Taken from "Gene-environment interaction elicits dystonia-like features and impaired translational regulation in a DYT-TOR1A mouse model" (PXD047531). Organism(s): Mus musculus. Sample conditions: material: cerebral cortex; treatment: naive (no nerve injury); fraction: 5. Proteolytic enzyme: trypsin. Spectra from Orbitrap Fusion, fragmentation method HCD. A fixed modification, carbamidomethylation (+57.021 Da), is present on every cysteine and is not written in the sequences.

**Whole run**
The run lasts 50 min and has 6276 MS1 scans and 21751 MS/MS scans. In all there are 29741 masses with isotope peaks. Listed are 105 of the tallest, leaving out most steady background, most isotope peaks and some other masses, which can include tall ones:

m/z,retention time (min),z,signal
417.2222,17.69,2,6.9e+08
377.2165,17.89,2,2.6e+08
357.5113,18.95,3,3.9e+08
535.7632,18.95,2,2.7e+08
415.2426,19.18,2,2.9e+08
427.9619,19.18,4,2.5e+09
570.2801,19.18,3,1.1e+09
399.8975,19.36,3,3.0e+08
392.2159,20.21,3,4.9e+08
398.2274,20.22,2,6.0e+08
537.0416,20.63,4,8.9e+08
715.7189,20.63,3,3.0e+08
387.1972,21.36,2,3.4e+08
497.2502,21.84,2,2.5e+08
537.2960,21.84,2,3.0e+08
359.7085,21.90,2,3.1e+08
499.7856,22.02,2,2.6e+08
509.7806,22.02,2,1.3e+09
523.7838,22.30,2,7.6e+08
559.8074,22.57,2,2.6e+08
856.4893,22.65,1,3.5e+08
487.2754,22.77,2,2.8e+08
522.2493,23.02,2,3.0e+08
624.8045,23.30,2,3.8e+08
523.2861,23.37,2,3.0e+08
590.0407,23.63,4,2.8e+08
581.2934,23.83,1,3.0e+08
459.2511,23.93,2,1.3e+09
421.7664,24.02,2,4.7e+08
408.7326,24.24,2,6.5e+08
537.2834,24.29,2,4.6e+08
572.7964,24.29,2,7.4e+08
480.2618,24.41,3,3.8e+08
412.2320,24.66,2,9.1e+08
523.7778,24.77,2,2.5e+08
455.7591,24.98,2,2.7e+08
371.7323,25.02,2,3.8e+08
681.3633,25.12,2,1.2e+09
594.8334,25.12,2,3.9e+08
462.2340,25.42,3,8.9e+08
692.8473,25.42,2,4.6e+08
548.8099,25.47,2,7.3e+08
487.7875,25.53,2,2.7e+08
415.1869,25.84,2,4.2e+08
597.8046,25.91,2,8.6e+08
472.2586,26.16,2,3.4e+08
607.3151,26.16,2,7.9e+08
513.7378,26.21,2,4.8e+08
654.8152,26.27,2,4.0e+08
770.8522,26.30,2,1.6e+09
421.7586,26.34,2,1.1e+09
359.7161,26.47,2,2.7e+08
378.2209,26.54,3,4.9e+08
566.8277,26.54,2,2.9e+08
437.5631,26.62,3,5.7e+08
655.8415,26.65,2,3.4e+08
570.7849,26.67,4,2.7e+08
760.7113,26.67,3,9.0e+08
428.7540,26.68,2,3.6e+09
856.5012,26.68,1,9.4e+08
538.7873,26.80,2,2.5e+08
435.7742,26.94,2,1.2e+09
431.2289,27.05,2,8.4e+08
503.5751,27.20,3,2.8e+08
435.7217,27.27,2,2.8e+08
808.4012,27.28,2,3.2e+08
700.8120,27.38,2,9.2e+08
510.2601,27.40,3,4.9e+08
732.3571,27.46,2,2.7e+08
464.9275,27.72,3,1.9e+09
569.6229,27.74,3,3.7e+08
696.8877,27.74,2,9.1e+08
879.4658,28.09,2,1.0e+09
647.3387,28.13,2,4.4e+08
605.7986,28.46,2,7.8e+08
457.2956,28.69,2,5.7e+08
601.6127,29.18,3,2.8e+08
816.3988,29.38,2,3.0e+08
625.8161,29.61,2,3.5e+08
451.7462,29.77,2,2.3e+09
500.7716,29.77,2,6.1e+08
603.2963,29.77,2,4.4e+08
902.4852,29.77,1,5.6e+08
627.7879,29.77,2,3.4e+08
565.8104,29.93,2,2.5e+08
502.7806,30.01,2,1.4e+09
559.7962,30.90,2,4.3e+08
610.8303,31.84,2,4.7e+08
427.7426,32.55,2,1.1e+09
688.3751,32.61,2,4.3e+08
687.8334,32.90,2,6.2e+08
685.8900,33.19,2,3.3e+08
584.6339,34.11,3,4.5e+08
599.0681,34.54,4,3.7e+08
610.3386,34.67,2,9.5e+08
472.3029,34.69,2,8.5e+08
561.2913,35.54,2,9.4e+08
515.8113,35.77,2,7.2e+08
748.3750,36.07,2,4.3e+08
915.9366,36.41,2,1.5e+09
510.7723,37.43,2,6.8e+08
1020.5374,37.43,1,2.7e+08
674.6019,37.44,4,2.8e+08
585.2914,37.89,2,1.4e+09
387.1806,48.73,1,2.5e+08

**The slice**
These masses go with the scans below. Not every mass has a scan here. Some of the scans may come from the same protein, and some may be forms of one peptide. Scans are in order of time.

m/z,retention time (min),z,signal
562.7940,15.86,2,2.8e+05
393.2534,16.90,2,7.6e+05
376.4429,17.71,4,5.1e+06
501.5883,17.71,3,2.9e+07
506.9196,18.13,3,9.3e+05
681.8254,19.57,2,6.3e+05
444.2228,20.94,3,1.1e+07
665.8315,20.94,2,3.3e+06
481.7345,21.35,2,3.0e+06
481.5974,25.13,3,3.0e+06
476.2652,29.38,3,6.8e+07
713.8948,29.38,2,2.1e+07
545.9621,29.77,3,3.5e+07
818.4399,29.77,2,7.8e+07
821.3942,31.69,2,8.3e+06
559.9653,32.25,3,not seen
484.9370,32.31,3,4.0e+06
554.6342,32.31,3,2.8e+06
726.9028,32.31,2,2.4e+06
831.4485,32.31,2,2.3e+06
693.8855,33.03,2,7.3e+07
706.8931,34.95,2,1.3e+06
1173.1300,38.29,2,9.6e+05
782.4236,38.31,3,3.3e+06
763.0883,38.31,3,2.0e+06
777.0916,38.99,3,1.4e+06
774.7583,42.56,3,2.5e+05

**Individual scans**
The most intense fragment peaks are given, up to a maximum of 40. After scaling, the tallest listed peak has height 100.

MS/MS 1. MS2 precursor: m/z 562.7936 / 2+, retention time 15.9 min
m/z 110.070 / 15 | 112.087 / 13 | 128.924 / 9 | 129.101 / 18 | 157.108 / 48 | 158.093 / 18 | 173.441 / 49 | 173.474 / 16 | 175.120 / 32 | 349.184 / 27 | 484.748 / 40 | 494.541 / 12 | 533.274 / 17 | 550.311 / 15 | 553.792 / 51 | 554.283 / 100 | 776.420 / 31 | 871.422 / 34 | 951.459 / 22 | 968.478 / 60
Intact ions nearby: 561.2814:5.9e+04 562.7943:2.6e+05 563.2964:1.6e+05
Best hit: RPPGAAPESSR
Estimated confidence: confident, 99%
Other candidates: none close
What each peak is: 112.087 = imm R-NH3, 157.108 = y_1-H2O, 158.093 = y_1-NH3, 175.120 = y_1, 349.184 = y_3, 484.748 = y_10++, 533.274 = b_6-NH3, 550.311 = b_6, 553.792 = parent-H2O++, 554.283 = parent-NH3++, 776.420 = b_8, 871.422 = y_9, 951.459 = y_10-NH3, 968.478 = y_10

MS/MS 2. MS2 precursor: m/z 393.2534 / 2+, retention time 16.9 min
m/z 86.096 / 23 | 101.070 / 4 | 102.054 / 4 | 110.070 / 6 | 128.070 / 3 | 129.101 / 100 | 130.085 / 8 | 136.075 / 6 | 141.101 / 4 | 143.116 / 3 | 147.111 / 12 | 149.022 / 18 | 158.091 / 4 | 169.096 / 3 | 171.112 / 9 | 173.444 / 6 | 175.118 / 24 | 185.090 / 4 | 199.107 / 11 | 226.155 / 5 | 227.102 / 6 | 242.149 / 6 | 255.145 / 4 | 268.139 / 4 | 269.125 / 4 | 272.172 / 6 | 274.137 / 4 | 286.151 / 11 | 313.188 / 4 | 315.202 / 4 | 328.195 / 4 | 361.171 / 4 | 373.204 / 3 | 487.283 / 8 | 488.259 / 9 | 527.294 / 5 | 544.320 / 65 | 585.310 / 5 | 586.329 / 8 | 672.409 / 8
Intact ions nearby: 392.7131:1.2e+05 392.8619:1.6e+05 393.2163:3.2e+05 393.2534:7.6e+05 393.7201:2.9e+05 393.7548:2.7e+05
Best hit: LKGAIQR
Estimated confidence: possible, 60%
Other candidates: anything else - possible, 40%
What each peak is: 86.096 = imm L/I, 101.070 = imm Q, 158.091 = y_1-NH3, 175.118 = y_1, 242.149 = internal GAI, 286.151 = y_2-NH3, 313.188 = internal AIQ, 328.195 = y_6-NH3++, 527.294 = y_5-NH3, 544.320 = y_5, 672.409 = y_6

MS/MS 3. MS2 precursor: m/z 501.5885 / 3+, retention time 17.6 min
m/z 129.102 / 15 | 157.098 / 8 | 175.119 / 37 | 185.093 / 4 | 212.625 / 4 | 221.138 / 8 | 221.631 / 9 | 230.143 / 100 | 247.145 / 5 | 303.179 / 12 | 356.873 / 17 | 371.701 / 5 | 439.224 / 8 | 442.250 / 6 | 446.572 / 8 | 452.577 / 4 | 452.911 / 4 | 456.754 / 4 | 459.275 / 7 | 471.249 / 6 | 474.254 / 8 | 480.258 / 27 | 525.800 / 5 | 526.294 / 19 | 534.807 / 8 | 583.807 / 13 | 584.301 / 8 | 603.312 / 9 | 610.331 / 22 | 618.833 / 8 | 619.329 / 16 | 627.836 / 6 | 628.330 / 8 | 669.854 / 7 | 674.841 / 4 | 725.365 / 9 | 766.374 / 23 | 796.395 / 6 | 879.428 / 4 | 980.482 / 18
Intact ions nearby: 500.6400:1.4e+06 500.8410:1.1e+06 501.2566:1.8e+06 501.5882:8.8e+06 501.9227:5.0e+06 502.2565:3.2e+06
Best hit: M(+15.99)TADGRLPADQRR
Estimated confidence: probable, 90%
Other candidates: none close
What each peak is: 175.119 = y_1, 185.093 = b_2-CH4SO, 221.631 = y_3-NH3++, 230.143 = y_3++, 371.701 = y_6++, 442.250 = y_3-NH3, 452.577 = y_12+++, 452.911 = y_12+++ 13C, 459.275 = y_3, 480.258 = parent-CH4SO+++, 525.800 = y_9-H2O++, 526.294 = y_9-NH3++, 534.807 = y_9++, 583.807 = y_10-NH3++, 618.833 = y_11-H2O++, 619.329 = y_11-NH3++, 627.836 = y_11++, 725.365 = y_6-NH3, 980.482 = b_10-CH4SO

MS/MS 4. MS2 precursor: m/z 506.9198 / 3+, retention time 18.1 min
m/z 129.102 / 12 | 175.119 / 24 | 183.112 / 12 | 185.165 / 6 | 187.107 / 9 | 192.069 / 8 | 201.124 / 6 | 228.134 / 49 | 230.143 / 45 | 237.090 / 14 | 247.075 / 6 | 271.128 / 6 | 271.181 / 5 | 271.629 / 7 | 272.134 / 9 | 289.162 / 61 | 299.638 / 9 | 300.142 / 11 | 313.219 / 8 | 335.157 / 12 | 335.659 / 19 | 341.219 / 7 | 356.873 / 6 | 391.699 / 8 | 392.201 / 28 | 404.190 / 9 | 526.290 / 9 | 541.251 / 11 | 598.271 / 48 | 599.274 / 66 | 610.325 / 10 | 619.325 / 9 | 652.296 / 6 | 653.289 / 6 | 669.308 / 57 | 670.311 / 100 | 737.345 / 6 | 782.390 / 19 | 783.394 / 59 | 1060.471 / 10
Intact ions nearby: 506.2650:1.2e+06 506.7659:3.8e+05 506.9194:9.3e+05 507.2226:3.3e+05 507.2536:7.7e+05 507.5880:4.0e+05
Best hit: no confident match

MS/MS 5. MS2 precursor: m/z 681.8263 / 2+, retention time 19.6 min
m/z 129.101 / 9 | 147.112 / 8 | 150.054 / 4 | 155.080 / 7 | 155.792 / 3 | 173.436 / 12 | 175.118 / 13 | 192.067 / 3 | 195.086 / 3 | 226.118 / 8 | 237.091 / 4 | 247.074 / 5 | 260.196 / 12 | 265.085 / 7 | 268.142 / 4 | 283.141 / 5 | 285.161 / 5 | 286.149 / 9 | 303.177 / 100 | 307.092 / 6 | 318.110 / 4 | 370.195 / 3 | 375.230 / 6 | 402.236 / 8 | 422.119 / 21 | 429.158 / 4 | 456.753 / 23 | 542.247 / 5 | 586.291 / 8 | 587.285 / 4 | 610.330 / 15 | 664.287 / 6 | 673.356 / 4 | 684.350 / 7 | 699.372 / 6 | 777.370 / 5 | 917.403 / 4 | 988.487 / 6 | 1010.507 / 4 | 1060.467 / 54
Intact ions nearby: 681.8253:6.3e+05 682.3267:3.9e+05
Best hit: M(+31.99)TADGRLPADQR
Estimated confidence: probable, 90%
Other candidates: none close
What each peak is: 175.118 = y_1, 237.091 = a_2, 247.074 = b_2-H2O, 265.085 = b_2, 286.149 = y_2-NH3, 303.177 = y_2, 318.110 = b_3-H2O, 456.753 = y_8++, 586.291 = y_5, 699.372 = y_6, 1010.507 = y_9-NH3, 1060.467 = b_10

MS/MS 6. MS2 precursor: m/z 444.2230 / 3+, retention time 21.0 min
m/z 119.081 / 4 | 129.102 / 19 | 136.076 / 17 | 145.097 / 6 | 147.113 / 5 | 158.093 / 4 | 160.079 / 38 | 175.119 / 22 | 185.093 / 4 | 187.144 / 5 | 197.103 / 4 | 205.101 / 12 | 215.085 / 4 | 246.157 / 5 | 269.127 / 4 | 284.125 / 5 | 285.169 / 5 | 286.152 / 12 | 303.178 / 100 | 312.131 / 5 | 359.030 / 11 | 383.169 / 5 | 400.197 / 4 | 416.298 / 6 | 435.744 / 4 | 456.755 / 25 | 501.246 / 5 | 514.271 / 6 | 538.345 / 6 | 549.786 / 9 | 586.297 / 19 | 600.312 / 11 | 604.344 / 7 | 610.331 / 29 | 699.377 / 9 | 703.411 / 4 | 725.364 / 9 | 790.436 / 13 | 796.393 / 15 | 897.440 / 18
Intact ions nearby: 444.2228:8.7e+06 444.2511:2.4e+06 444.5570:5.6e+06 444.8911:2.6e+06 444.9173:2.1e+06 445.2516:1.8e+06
Compared with scan 5, the neutral mass is about 31.99 Da lighter. Recurring here: that scan's y_1, y_2, y_5, y_6 and y_8++.
Best hit: MTADGRLPADQR
Estimated confidence: confident, 99%
Other candidates: none close
What each peak is: 158.093 = y_1-NH3, 175.119 = y_1, 205.101 = a_2, 215.085 = b_2-H2O, 284.125 = internal PAD, 285.169 = y_2-H2O, 286.152 = y_2-NH3, 303.178 = y_2, 400.197 = y_3-H2O, 456.755 = y_8++, 514.271 = y_9++, 549.786 = y_10++, 586.297 = y_5, 600.312 = y_11++, 699.377 = y_6

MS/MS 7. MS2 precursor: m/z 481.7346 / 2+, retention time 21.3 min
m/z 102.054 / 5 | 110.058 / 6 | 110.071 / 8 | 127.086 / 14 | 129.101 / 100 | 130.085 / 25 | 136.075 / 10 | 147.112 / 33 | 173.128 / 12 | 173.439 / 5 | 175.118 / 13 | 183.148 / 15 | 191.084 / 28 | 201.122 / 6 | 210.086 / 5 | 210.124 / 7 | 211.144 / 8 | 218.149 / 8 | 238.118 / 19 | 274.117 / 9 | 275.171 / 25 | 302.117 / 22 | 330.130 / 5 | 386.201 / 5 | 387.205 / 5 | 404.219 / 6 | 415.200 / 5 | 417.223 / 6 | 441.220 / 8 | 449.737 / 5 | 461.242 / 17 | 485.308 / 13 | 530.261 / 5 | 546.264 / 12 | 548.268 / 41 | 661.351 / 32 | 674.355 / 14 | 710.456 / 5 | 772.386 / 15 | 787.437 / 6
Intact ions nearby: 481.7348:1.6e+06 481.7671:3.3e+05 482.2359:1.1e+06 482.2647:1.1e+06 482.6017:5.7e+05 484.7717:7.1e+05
Best hit: (+42.01)-MQLSGEGAK
Estimated confidence: probable, 90%
Other candidates: none close
What each peak is: 102.054 = imm E, 129.101 = y_1-H2O, 130.085 = y_1-NH3, 147.112 = y_1, 201.122 = y_2-NH3, 218.149 = y_2, 275.171 = y_3, 302.117 = b_2, 386.201 = y_4-H2O, 387.205 = a_3, 404.219 = y_4, 415.200 = b_3, 530.261 = y_6-H2O, 548.268 = y_6, 661.351 = y_7, 772.386 = y_8-NH3

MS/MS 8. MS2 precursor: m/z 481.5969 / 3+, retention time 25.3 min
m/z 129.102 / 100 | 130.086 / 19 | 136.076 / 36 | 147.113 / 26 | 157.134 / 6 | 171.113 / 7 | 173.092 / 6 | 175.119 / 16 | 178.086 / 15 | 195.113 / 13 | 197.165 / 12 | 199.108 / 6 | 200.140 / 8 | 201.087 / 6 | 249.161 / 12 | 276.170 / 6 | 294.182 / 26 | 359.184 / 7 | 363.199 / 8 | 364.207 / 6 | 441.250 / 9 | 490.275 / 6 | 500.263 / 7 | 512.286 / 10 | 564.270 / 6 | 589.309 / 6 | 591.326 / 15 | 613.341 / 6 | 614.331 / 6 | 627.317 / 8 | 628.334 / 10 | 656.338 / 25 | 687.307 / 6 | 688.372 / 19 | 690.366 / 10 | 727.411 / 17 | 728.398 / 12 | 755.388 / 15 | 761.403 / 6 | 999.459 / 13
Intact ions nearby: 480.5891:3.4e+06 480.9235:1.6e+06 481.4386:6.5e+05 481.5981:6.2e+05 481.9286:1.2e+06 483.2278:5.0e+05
Best hit: IAREEGVPTLW(+15.99)R
Estimated confidence: possible, 40%
Other candidates: anything else - possible, 60%
What each peak is: 157.134 = a_2, 175.119 = y_1, 359.184 = y_2-H2O, 490.275 = y_3, 591.326 = y_4, 656.338 = b_6, 688.372 = y_5

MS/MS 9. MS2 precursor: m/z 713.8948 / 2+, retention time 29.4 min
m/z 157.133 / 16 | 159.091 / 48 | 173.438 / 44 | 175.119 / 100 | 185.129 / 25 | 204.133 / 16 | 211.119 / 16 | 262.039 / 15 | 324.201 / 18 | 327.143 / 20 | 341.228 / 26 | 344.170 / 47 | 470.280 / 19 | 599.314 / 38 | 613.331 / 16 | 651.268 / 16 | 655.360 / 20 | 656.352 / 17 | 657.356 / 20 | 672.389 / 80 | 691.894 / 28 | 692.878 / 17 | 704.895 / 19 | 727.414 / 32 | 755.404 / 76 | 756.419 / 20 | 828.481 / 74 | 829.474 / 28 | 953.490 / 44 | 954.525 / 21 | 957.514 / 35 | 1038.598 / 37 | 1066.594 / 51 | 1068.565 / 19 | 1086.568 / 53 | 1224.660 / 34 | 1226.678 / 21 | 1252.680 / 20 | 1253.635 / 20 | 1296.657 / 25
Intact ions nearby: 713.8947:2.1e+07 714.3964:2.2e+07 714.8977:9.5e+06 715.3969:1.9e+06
Best hit: IAREEGVPTLWR
Estimated confidence: confident, 99%
Other candidates: none close
What each peak is: 157.133 = a_2, 159.091 = imm W, 175.119 = y_1, 185.129 = b_2, 324.201 = b_3-NH3, 341.228 = b_3, 344.170 = y_2-NH3, 470.280 = b_4, 599.314 = b_5, 613.331 = y_10-NH3++, 655.360 = y_5-NH3, 657.356 = y_11++, 672.389 = y_5, 704.895 = parent-H2O++, 727.414 = a_7, 755.404 = b_7, 828.481 = y_7, 953.490 = b_9, 957.514 = y_8, 1038.598 = a_10, 1066.594 = b_10, 1068.565 = y_9-H2O, 1086.568 = y_9, 1224.660 = y_10-H2O, 1252.680 = b_11, 1296.657 = y_11-NH3

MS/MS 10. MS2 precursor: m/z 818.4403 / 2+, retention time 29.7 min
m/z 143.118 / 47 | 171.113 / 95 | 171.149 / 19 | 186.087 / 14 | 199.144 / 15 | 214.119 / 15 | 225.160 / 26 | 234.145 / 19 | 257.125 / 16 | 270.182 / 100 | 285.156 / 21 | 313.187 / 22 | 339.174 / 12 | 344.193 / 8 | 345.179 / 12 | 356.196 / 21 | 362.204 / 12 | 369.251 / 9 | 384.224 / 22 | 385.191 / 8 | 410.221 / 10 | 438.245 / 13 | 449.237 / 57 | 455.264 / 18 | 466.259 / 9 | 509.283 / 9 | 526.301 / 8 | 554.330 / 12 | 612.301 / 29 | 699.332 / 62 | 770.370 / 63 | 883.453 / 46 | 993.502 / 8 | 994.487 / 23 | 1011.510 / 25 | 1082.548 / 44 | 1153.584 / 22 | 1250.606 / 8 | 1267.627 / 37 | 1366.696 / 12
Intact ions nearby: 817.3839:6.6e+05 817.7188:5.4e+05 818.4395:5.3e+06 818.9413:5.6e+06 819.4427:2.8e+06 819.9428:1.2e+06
Best hit: AVVVNAAQLASYSQSK
Estimated confidence: confident, 99%
Other candidates: none close
What each peak is: 143.118 = a_2, 171.113 = b_2, 171.149 = internal VV-CO, 186.087 = internal NA, 199.144 = internal VV, 214.119 = internal VN, 234.145 = y_2, 257.125 = internal NAA, 270.182 = b_3, 285.156 = internal VNA, 313.187 = internal VVN, 344.193 = y_3-H2O, 345.179 = y_3-NH3, 356.196 = internal VNAA, 362.204 = y_3, 369.251 = b_4, 384.224 = internal VVNA, 449.237 = y_4, 554.330 = b_6, 612.301 = y_5, 699.332 = y_6, 770.370 = y_7, 883.453 = y_8, 993.502 = y_9-H2O, 994.487 = y_9-NH3, 1011.510 = y_9, 1082.548 = y_10, 1153.584 = y_11, 1250.606 = y_12-NH3, 1267.627 = y_12, 1366.696 = y_13

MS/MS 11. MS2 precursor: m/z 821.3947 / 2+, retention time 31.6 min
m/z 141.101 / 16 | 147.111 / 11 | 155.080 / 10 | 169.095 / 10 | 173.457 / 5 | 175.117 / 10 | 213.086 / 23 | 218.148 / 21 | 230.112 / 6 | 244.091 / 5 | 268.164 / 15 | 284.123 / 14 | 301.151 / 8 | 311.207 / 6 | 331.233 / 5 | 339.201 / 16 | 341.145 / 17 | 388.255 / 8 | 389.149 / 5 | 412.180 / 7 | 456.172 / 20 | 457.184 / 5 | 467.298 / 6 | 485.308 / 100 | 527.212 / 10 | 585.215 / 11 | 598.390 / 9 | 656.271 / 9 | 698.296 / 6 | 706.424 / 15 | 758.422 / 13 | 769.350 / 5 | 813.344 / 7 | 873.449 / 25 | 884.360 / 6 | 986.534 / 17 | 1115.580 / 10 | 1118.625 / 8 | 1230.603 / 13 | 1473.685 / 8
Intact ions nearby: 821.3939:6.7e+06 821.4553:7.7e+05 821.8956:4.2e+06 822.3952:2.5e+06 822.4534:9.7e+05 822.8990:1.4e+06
Best hit: DGAPSPMMPNEARLR
Estimated confidence: probable, 90%
Other candidates: none close
What each peak is: 175.117 = y_1, 244.091 = b_3, 341.145 = b_4, 656.271 = b_7, 758.422 = y_6, 884.360 = b_9

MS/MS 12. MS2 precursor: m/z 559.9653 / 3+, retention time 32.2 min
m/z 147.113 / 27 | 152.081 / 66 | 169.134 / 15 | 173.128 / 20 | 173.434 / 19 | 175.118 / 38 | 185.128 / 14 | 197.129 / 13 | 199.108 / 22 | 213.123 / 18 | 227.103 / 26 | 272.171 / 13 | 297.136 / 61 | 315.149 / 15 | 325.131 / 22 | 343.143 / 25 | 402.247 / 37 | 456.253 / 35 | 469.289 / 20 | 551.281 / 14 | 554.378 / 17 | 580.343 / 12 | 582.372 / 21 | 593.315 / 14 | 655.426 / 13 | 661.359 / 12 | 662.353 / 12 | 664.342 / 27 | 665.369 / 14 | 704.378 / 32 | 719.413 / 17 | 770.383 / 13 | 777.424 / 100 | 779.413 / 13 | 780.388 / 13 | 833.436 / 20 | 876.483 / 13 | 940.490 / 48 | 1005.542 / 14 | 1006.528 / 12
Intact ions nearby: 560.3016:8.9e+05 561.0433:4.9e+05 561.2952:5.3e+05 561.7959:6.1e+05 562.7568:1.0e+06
Best hit: no peptide assigned

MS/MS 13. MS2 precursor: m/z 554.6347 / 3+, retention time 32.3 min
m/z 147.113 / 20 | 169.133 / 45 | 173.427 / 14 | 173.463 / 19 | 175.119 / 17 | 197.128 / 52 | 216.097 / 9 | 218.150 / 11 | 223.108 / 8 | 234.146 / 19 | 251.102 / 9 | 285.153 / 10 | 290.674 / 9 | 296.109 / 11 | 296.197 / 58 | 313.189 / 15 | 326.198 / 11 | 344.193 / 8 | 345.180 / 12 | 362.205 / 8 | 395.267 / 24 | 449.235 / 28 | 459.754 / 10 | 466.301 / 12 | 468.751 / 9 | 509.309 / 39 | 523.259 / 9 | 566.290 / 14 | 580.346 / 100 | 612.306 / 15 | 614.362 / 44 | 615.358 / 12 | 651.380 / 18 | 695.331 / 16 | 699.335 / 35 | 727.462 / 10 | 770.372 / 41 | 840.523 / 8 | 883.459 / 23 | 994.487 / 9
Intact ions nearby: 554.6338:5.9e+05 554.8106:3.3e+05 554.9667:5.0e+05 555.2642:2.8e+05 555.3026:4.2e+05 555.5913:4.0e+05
Against scan 10, this peptide measures about 26.02 Da heavier. Recurring here: scan 10's y_2, y_3, y_4, y_5, y_6, y_7 and y_8. Shifted by that mass: that scan's b_2 to 197.128, b_3 to 296.197, b_4 to 395.267, b_6 to 580.346.
Best hit: (+26.02)-AVVVNAAQLASYSQSK
Estimated confidence: probable, 90%
Other candidates: none close
What each peak is: 147.113 = y_1, 169.133 = a_2, 197.128 = b_2, 216.097 = internal SQ, 223.108 = internal SY-CO, 234.146 = y_2, 251.102 = internal SY, 296.197 = b_3, 313.189 = internal VVN, 344.193 = y_3-H2O, 345.180 = y_3-NH3, 362.205 = y_3, 395.267 = b_4, 449.235 = y_4, 509.309 = b_5, 580.346 = b_6, 612.306 = y_5, 651.380 = b_7, 699.335 = y_6, 770.372 = y_7, 883.459 = y_8, 994.487 = y_9-NH3

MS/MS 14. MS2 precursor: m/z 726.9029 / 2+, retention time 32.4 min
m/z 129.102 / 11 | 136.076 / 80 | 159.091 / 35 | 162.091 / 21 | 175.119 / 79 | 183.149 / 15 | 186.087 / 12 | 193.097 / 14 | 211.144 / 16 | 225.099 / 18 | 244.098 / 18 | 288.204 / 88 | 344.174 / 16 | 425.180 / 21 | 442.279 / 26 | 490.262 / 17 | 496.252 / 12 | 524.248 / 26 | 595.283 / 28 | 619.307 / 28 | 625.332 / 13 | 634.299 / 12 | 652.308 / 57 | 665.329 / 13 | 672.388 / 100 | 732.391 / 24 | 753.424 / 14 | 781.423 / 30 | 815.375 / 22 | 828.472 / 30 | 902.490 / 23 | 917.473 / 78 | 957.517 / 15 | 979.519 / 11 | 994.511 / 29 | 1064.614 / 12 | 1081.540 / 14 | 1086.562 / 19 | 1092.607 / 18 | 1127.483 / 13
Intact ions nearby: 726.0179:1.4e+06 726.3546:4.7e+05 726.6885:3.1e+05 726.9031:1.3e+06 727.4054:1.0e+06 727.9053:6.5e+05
Relative to scan 9, this peptide measures about 26.02 Da heavier. Shared peaks include that scan's y_1, y_5, y_7, y_8 and y_9. Shifted by that mass: scan 9's b_2 to 211.144, b_5 to 625.332, b_7 to 781.423, b_9 to 979.519, b_10 to 1092.607.
Best hit: (+26.02)-IAREEGVPTLWR
Estimated confidence: probable, 85%
Other candidates: anything else - unlikely, 15%
What each peak is: 159.091 = imm W, 175.119 = y_1, 183.149 = a_2, 211.144 = b_2, 344.174 = y_2-NH3, 490.262 = b_9++, 625.332 = b_5, 665.329 = b_6-NH3, 672.388 = y_5, 753.424 = a_7, 781.423 = b_7, 828.472 = y_7, 957.517 = y_8, 979.519 = b_9, 1064.614 = a_10, 1086.562 = y_9, 1092.607 = b_10

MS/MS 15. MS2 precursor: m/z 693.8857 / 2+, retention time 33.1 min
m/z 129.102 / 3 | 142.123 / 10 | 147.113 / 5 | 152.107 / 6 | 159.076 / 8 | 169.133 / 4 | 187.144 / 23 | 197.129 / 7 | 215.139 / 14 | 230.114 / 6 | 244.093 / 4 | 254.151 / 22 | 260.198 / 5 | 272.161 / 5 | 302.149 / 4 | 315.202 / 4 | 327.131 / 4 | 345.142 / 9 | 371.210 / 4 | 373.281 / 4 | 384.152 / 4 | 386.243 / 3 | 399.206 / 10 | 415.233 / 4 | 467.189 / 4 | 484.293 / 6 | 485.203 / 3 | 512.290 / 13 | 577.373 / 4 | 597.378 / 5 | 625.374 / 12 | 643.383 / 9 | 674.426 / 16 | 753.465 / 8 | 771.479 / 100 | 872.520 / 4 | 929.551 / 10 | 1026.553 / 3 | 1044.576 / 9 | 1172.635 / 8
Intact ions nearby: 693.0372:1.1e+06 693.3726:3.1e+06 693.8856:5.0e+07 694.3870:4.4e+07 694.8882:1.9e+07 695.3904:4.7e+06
Best hit: LTGADGTPPGFLLK
Estimated confidence: confident, 99%
Other candidates: none close
What each peak is: 129.102 = y_1-H2O, 147.113 = y_1, 159.076 = internal TG, 187.144 = a_2, 197.129 = b_2-H2O, 215.139 = b_2, 230.114 = internal TGA, 244.093 = internal GAD, 254.151 = b_3-H2O, 260.198 = y_2, 272.161 = b_3, 302.149 = internal PGF, 345.142 = internal TGAD, 373.281 = y_3, 386.243 = y_7++, 399.206 = internal PPGF, 415.233 = internal PGFL, 512.290 = internal PPGFL, 577.373 = y_5, 625.374 = internal PPGFLL, 674.426 = y_6, 771.479 = y_7, 872.520 = y_8, 929.551 = y_9, 1044.576 = y_10, 1172.635 = y_12

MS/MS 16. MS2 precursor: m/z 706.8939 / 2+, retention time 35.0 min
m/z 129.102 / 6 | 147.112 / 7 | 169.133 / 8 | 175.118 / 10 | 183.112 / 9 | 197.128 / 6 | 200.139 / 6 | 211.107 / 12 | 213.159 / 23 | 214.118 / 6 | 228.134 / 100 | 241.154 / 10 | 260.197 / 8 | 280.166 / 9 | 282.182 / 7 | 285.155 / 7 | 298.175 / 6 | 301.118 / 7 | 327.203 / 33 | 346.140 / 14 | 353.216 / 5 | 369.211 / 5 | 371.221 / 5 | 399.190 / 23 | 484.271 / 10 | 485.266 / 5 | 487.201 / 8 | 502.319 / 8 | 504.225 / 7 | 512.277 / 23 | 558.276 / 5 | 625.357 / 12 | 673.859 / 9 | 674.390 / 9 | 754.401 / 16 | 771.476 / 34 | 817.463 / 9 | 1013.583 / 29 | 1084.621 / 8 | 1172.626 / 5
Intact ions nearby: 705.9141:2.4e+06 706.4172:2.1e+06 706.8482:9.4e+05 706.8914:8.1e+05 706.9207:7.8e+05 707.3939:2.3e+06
Best hit: (+26.02)-LTGADGTPPGFLLK
Estimated confidence: possible, 40%
Other candidates: anything else - possible, 60%
What each peak is: 129.102 = y_1-H2O, 147.112 = y_1, 213.159 = a_2, 241.154 = b_2, 260.197 = y_2, 280.166 = b_3-H2O, 298.175 = b_3, 369.211 = b_4, 771.476 = y_7, 1172.626 = y_12

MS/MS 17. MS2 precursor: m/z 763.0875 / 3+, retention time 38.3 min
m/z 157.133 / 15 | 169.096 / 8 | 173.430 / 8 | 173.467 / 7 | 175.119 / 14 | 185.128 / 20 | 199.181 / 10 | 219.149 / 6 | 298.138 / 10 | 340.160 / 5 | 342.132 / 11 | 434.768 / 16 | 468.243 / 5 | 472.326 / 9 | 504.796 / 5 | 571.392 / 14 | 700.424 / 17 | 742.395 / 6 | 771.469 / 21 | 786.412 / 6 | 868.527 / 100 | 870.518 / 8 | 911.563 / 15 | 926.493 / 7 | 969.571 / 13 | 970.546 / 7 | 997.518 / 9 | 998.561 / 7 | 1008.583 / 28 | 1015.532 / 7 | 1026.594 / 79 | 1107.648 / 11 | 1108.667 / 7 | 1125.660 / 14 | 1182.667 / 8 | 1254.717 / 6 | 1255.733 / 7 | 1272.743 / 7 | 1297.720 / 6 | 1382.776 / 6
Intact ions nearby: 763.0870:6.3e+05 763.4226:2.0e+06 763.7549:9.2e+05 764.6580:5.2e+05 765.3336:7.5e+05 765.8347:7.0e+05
Best hit: ALIGMTAGATGAFVGTPAEVALIR
Estimated confidence: confident, 99%
Other candidates: none close
What each peak is: 157.133 = a_2, 169.096 = internal PA, 175.119 = y_1, 185.128 = b_2, 298.138 = internal PAE, 434.768 = y_8++, 468.243 = internal PAEVA, 472.326 = y_4, 504.796 = y_10-H2O++, 571.392 = y_5, 700.424 = y_6, 771.469 = y_7, 786.412 = b_9, 868.527 = y_8, 926.493 = b_11-H2O, 969.571 = y_9, 997.518 = b_12-H2O, 1008.583 = y_10-H2O, 1015.532 = b_12, 1026.594 = y_10, 1107.648 = y_11-H2O, 1125.660 = y_11, 1254.717 = y_12-H2O, 1272.743 = y_12, 1382.776 = y_14-H2O

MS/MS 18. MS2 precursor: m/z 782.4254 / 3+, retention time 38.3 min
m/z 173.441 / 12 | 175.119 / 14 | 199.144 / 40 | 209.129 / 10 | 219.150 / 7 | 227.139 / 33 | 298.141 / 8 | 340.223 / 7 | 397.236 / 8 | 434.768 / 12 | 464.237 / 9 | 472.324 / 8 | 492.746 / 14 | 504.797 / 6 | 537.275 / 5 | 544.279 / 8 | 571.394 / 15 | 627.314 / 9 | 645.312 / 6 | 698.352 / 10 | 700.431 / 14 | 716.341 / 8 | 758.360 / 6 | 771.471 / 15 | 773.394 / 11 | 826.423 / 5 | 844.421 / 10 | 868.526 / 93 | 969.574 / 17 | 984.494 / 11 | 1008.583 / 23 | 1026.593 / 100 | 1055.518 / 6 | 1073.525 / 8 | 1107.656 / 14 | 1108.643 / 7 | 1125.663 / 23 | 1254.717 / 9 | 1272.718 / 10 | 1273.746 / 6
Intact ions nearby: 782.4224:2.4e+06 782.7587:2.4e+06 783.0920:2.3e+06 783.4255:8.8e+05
Relative to scan 17, this peptide measures about 58.01 Da heavier. Shared peaks include scan 17's y_6, y_7, y_8, y_8++, y_9, y_10, y_11 and y_12. Moved by the same mass: that scan's b_9 to 844.421, b_12 to 1073.525.
Best hit: (+42.01)-ALIGM(+15.99)TAGATGAFVGTPAEVALIR
Estimated confidence: likely, 80%
Other candidates: anything else - unlikely, 20%
What each peak is: 175.119 = y_1, 199.144 = a_2, 209.129 = b_2-H2O, 227.139 = b_2, 298.141 = internal PAE, 340.223 = b_3, 434.768 = y_8++, 472.324 = y_4, 504.797 = y_10-H2O++, 544.279 = b_5, 571.394 = y_5, 627.314 = b_6-H2O, 698.352 = b_7-H2O, 700.431 = y_6, 771.471 = y_7, 773.394 = b_8, 844.421 = b_9, 868.526 = y_8, 969.574 = y_9, 1008.583 = y_10-H2O, 1026.593 = y_10, 1055.518 = b_12-H2O, 1073.525 = b_12, 1107.656 = y_11-H2O, 1108.643 = y_11-NH3, 1125.663 = y_11, 1254.717 = y_12-H2O, 1272.718 = y_12

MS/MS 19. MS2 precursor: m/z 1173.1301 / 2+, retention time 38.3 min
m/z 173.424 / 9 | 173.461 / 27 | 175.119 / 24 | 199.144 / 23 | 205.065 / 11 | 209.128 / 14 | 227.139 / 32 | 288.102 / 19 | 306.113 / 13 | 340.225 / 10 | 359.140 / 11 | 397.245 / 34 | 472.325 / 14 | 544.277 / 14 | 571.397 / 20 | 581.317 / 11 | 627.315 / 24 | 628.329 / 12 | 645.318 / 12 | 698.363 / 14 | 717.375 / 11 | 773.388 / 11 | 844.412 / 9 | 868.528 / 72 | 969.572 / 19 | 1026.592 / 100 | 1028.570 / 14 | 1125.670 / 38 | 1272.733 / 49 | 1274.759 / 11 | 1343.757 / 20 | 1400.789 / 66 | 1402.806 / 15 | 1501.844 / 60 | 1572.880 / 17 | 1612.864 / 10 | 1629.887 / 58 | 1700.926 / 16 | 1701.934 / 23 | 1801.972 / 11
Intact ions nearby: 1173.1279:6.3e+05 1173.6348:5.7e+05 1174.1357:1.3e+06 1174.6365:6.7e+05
Compared with scan 17, the neutral mass is about 58.00 Da heavier. The peaks in common include that scan's y_1, y_4, y_5, y_8, y_9, y_10, y_11 and y_12. Moved by the same mass: scan 17's b_9 to 844.412.
Best hit: (+42.01)-ALIGM(+15.99)TAGATGAFVGTPAEVALIR
Estimated confidence: probable, 85%
Other candidates: anything else - unlikely, 15%
What each peak is: 175.119 = y_1, 199.144 = a_2, 205.065 = internal GM(+15.99), 209.128 = b_2-H2O, 227.139 = b_2, 288.102 = internal GM(+15.99)T-H2O, 306.113 = internal GM(+15.99)T, 340.225 = b_3, 397.245 = b_4, 472.325 = y_4, 544.277 = b_5, 571.397 = y_5, 627.315 = b_6-H2O, 645.318 = b_6, 698.363 = b_7-H2O, 773.388 = b_8, 844.412 = b_9, 868.528 = y_8, 969.572 = y_9, 1026.592 = y_10, 1125.670 = y_11, 1272.733 = y_12, 1343.757 = y_13, 1400.789 = y_14, 1501.844 = y_15, 1572.880 = y_16, 1612.864 = y_17-NH3, 1629.887 = y_17, 1700.926 = y_18, 1701.934 = y_18 13C, 1801.972 = y_19

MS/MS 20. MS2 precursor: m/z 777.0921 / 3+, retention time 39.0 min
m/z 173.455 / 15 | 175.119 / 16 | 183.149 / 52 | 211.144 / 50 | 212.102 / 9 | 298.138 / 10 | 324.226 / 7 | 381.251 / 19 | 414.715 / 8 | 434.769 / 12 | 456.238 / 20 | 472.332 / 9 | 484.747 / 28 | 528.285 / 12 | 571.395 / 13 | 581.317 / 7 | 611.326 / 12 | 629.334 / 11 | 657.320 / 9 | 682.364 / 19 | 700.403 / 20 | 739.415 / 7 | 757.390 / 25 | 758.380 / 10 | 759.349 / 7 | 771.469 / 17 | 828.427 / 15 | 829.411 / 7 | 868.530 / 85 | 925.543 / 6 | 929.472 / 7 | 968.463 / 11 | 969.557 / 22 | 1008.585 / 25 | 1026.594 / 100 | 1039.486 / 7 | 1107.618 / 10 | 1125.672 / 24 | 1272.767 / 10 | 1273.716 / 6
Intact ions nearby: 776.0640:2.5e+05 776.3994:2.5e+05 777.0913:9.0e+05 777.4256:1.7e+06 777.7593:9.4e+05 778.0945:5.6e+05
Compared with scan 19, this peptide measures about 15.99 Da lighter. The peaks in common include that scan's y_1, y_4, y_5, y_8, y_9, y_10 and y_11. Moved by the same mass: that scan's b_2 to 211.144, b_3 to 324.226, b_4 to 381.251, b_5 to 528.285, b_6 to 629.334.
Best hit: (+26.02)-ALIGM(+15.99)TAGATGAFVGTPAEVALIR
Estimated confidence: probable, 90%
Other candidates: none close
What each peak is: 175.119 = y_1, 183.149 = a_2, 211.144 = b_2, 298.138 = internal PAE, 324.226 = b_3, 381.251 = b_4, 434.769 = y_8++, 472.332 = y_4, 528.285 = b_5, 571.395 = y_5, 611.326 = b_6-H2O, 629.334 = b_6, 682.364 = b_7-H2O, 757.390 = b_8, 771.469 = y_7, 828.427 = b_9, 868.530 = y_8, 929.472 = b_10, 969.557 = y_9, 1008.585 = y_10-H2O, 1026.594 = y_10, 1107.618 = y_23-H2O++, 1125.672 = y_11

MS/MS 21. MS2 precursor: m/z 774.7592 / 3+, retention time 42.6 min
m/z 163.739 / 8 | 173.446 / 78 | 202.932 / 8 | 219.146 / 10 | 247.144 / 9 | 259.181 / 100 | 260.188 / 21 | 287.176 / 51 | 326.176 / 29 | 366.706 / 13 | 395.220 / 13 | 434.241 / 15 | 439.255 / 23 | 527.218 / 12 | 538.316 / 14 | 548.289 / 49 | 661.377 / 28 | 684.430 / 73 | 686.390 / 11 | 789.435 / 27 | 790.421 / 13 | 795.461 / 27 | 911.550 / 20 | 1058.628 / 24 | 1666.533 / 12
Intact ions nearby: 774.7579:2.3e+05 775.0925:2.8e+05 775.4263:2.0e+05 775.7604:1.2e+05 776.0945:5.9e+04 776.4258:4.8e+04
Best hit: (+26.02)-FLFGGLAGM(+15.99)GATVFVQPLDLVK
Estimated confidence: possible, 40%
Other candidates: anything else - possible, 60%
What each peak is: 247.144 = internal VF, 259.181 = a_2, 287.176 = b_2, 434.241 = b_3, 439.255 = internal PLDL, 548.289 = b_5, 661.377 = b_6, 684.430 = y_6, 789.435 = b_8, 795.461 = y_7-NH3, 911.550 = y_8, 1058.628 = y_9

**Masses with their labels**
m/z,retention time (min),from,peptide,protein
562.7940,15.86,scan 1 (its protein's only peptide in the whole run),RPPGAAPESSR,D17h6s53e (rests on one peptide)
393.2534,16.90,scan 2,LKGAIQR (uncertain),-
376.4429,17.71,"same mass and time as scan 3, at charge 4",M(+15.99)TADGRLPADQRR,Slc25a11
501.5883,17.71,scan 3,M(+15.99)TADGRLPADQRR,Slc25a11
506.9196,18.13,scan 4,no label,-
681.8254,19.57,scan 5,M(+31.99)TADGRLPADQR,Slc25a11
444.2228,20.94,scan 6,MTADGRLPADQR,Slc25a11
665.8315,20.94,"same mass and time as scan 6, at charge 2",MTADGRLPADQR,Slc25a11
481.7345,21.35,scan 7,(+42.01)-MQLSGEGAK,Slc25a11
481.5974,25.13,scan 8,IAREEGVPTLW(+15.99)R (only a guess),"Slc25a11, if the peptide is right"
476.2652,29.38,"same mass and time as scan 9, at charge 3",IAREEGVPTLWR,Slc25a11
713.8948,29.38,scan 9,IAREEGVPTLWR,Slc25a11
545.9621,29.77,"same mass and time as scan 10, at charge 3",AVVVNAAQLASYSQSK,Slc25a11
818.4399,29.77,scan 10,AVVVNAAQLASYSQSK,Slc25a11
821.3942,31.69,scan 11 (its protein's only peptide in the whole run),DGAPSPMMPNEARLR,Polr2b (rests on one peptide)
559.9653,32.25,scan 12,no label,-
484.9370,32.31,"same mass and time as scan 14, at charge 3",(+26.02)-IAREEGVPTLWR,Slc25a11
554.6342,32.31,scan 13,(+26.02)-AVVVNAAQLASYSQSK,Slc25a11
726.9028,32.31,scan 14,(+26.02)-IAREEGVPTLWR,Slc25a11
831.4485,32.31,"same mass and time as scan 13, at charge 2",(+26.02)-AVVVNAAQLASYSQSK,Slc25a11
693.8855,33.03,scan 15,LTGADGTPPGFLLK,Slc25a11
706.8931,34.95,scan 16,(+26.02)-LTGADGTPPGFLLK (only a guess),"Slc25a11, if the peptide is right"
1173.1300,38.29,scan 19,(+42.01)-ALIGM(+15.99)TAGATGAFVGTPAEVALIR,Slc25a11
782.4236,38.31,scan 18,(+42.01)-ALIGM(+15.99)TAGATGAFVGTPAEVALIR (uncertain),"Slc25a11, if the peptide is right"
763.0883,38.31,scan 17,ALIGMTAGATGAFVGTPAEVALIR,Slc25a11
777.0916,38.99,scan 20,(+26.02)-ALIGM(+15.99)TAGATGAFVGTPAEVALIR,Slc25a11
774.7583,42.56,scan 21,(+26.02)-FLFGGLAGM(+15.99)GATVFVQPLDLVK (only a guess),"Slc25a11, if the peptide is right"

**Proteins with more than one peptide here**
- Scans 3, 5, 6, 7, 9, 10, 13, 14, 15, 17, 19 and 20: 7 peptides of Mitochondrial 2-oxoglutarate/malate carrier protein (Slc25a11, Q9CR62). These scans cover residues 49-57, 109-159, 171-182 and 191-206 of its 314 residues. Scans 8, 16, 18 and 21 may belong here too.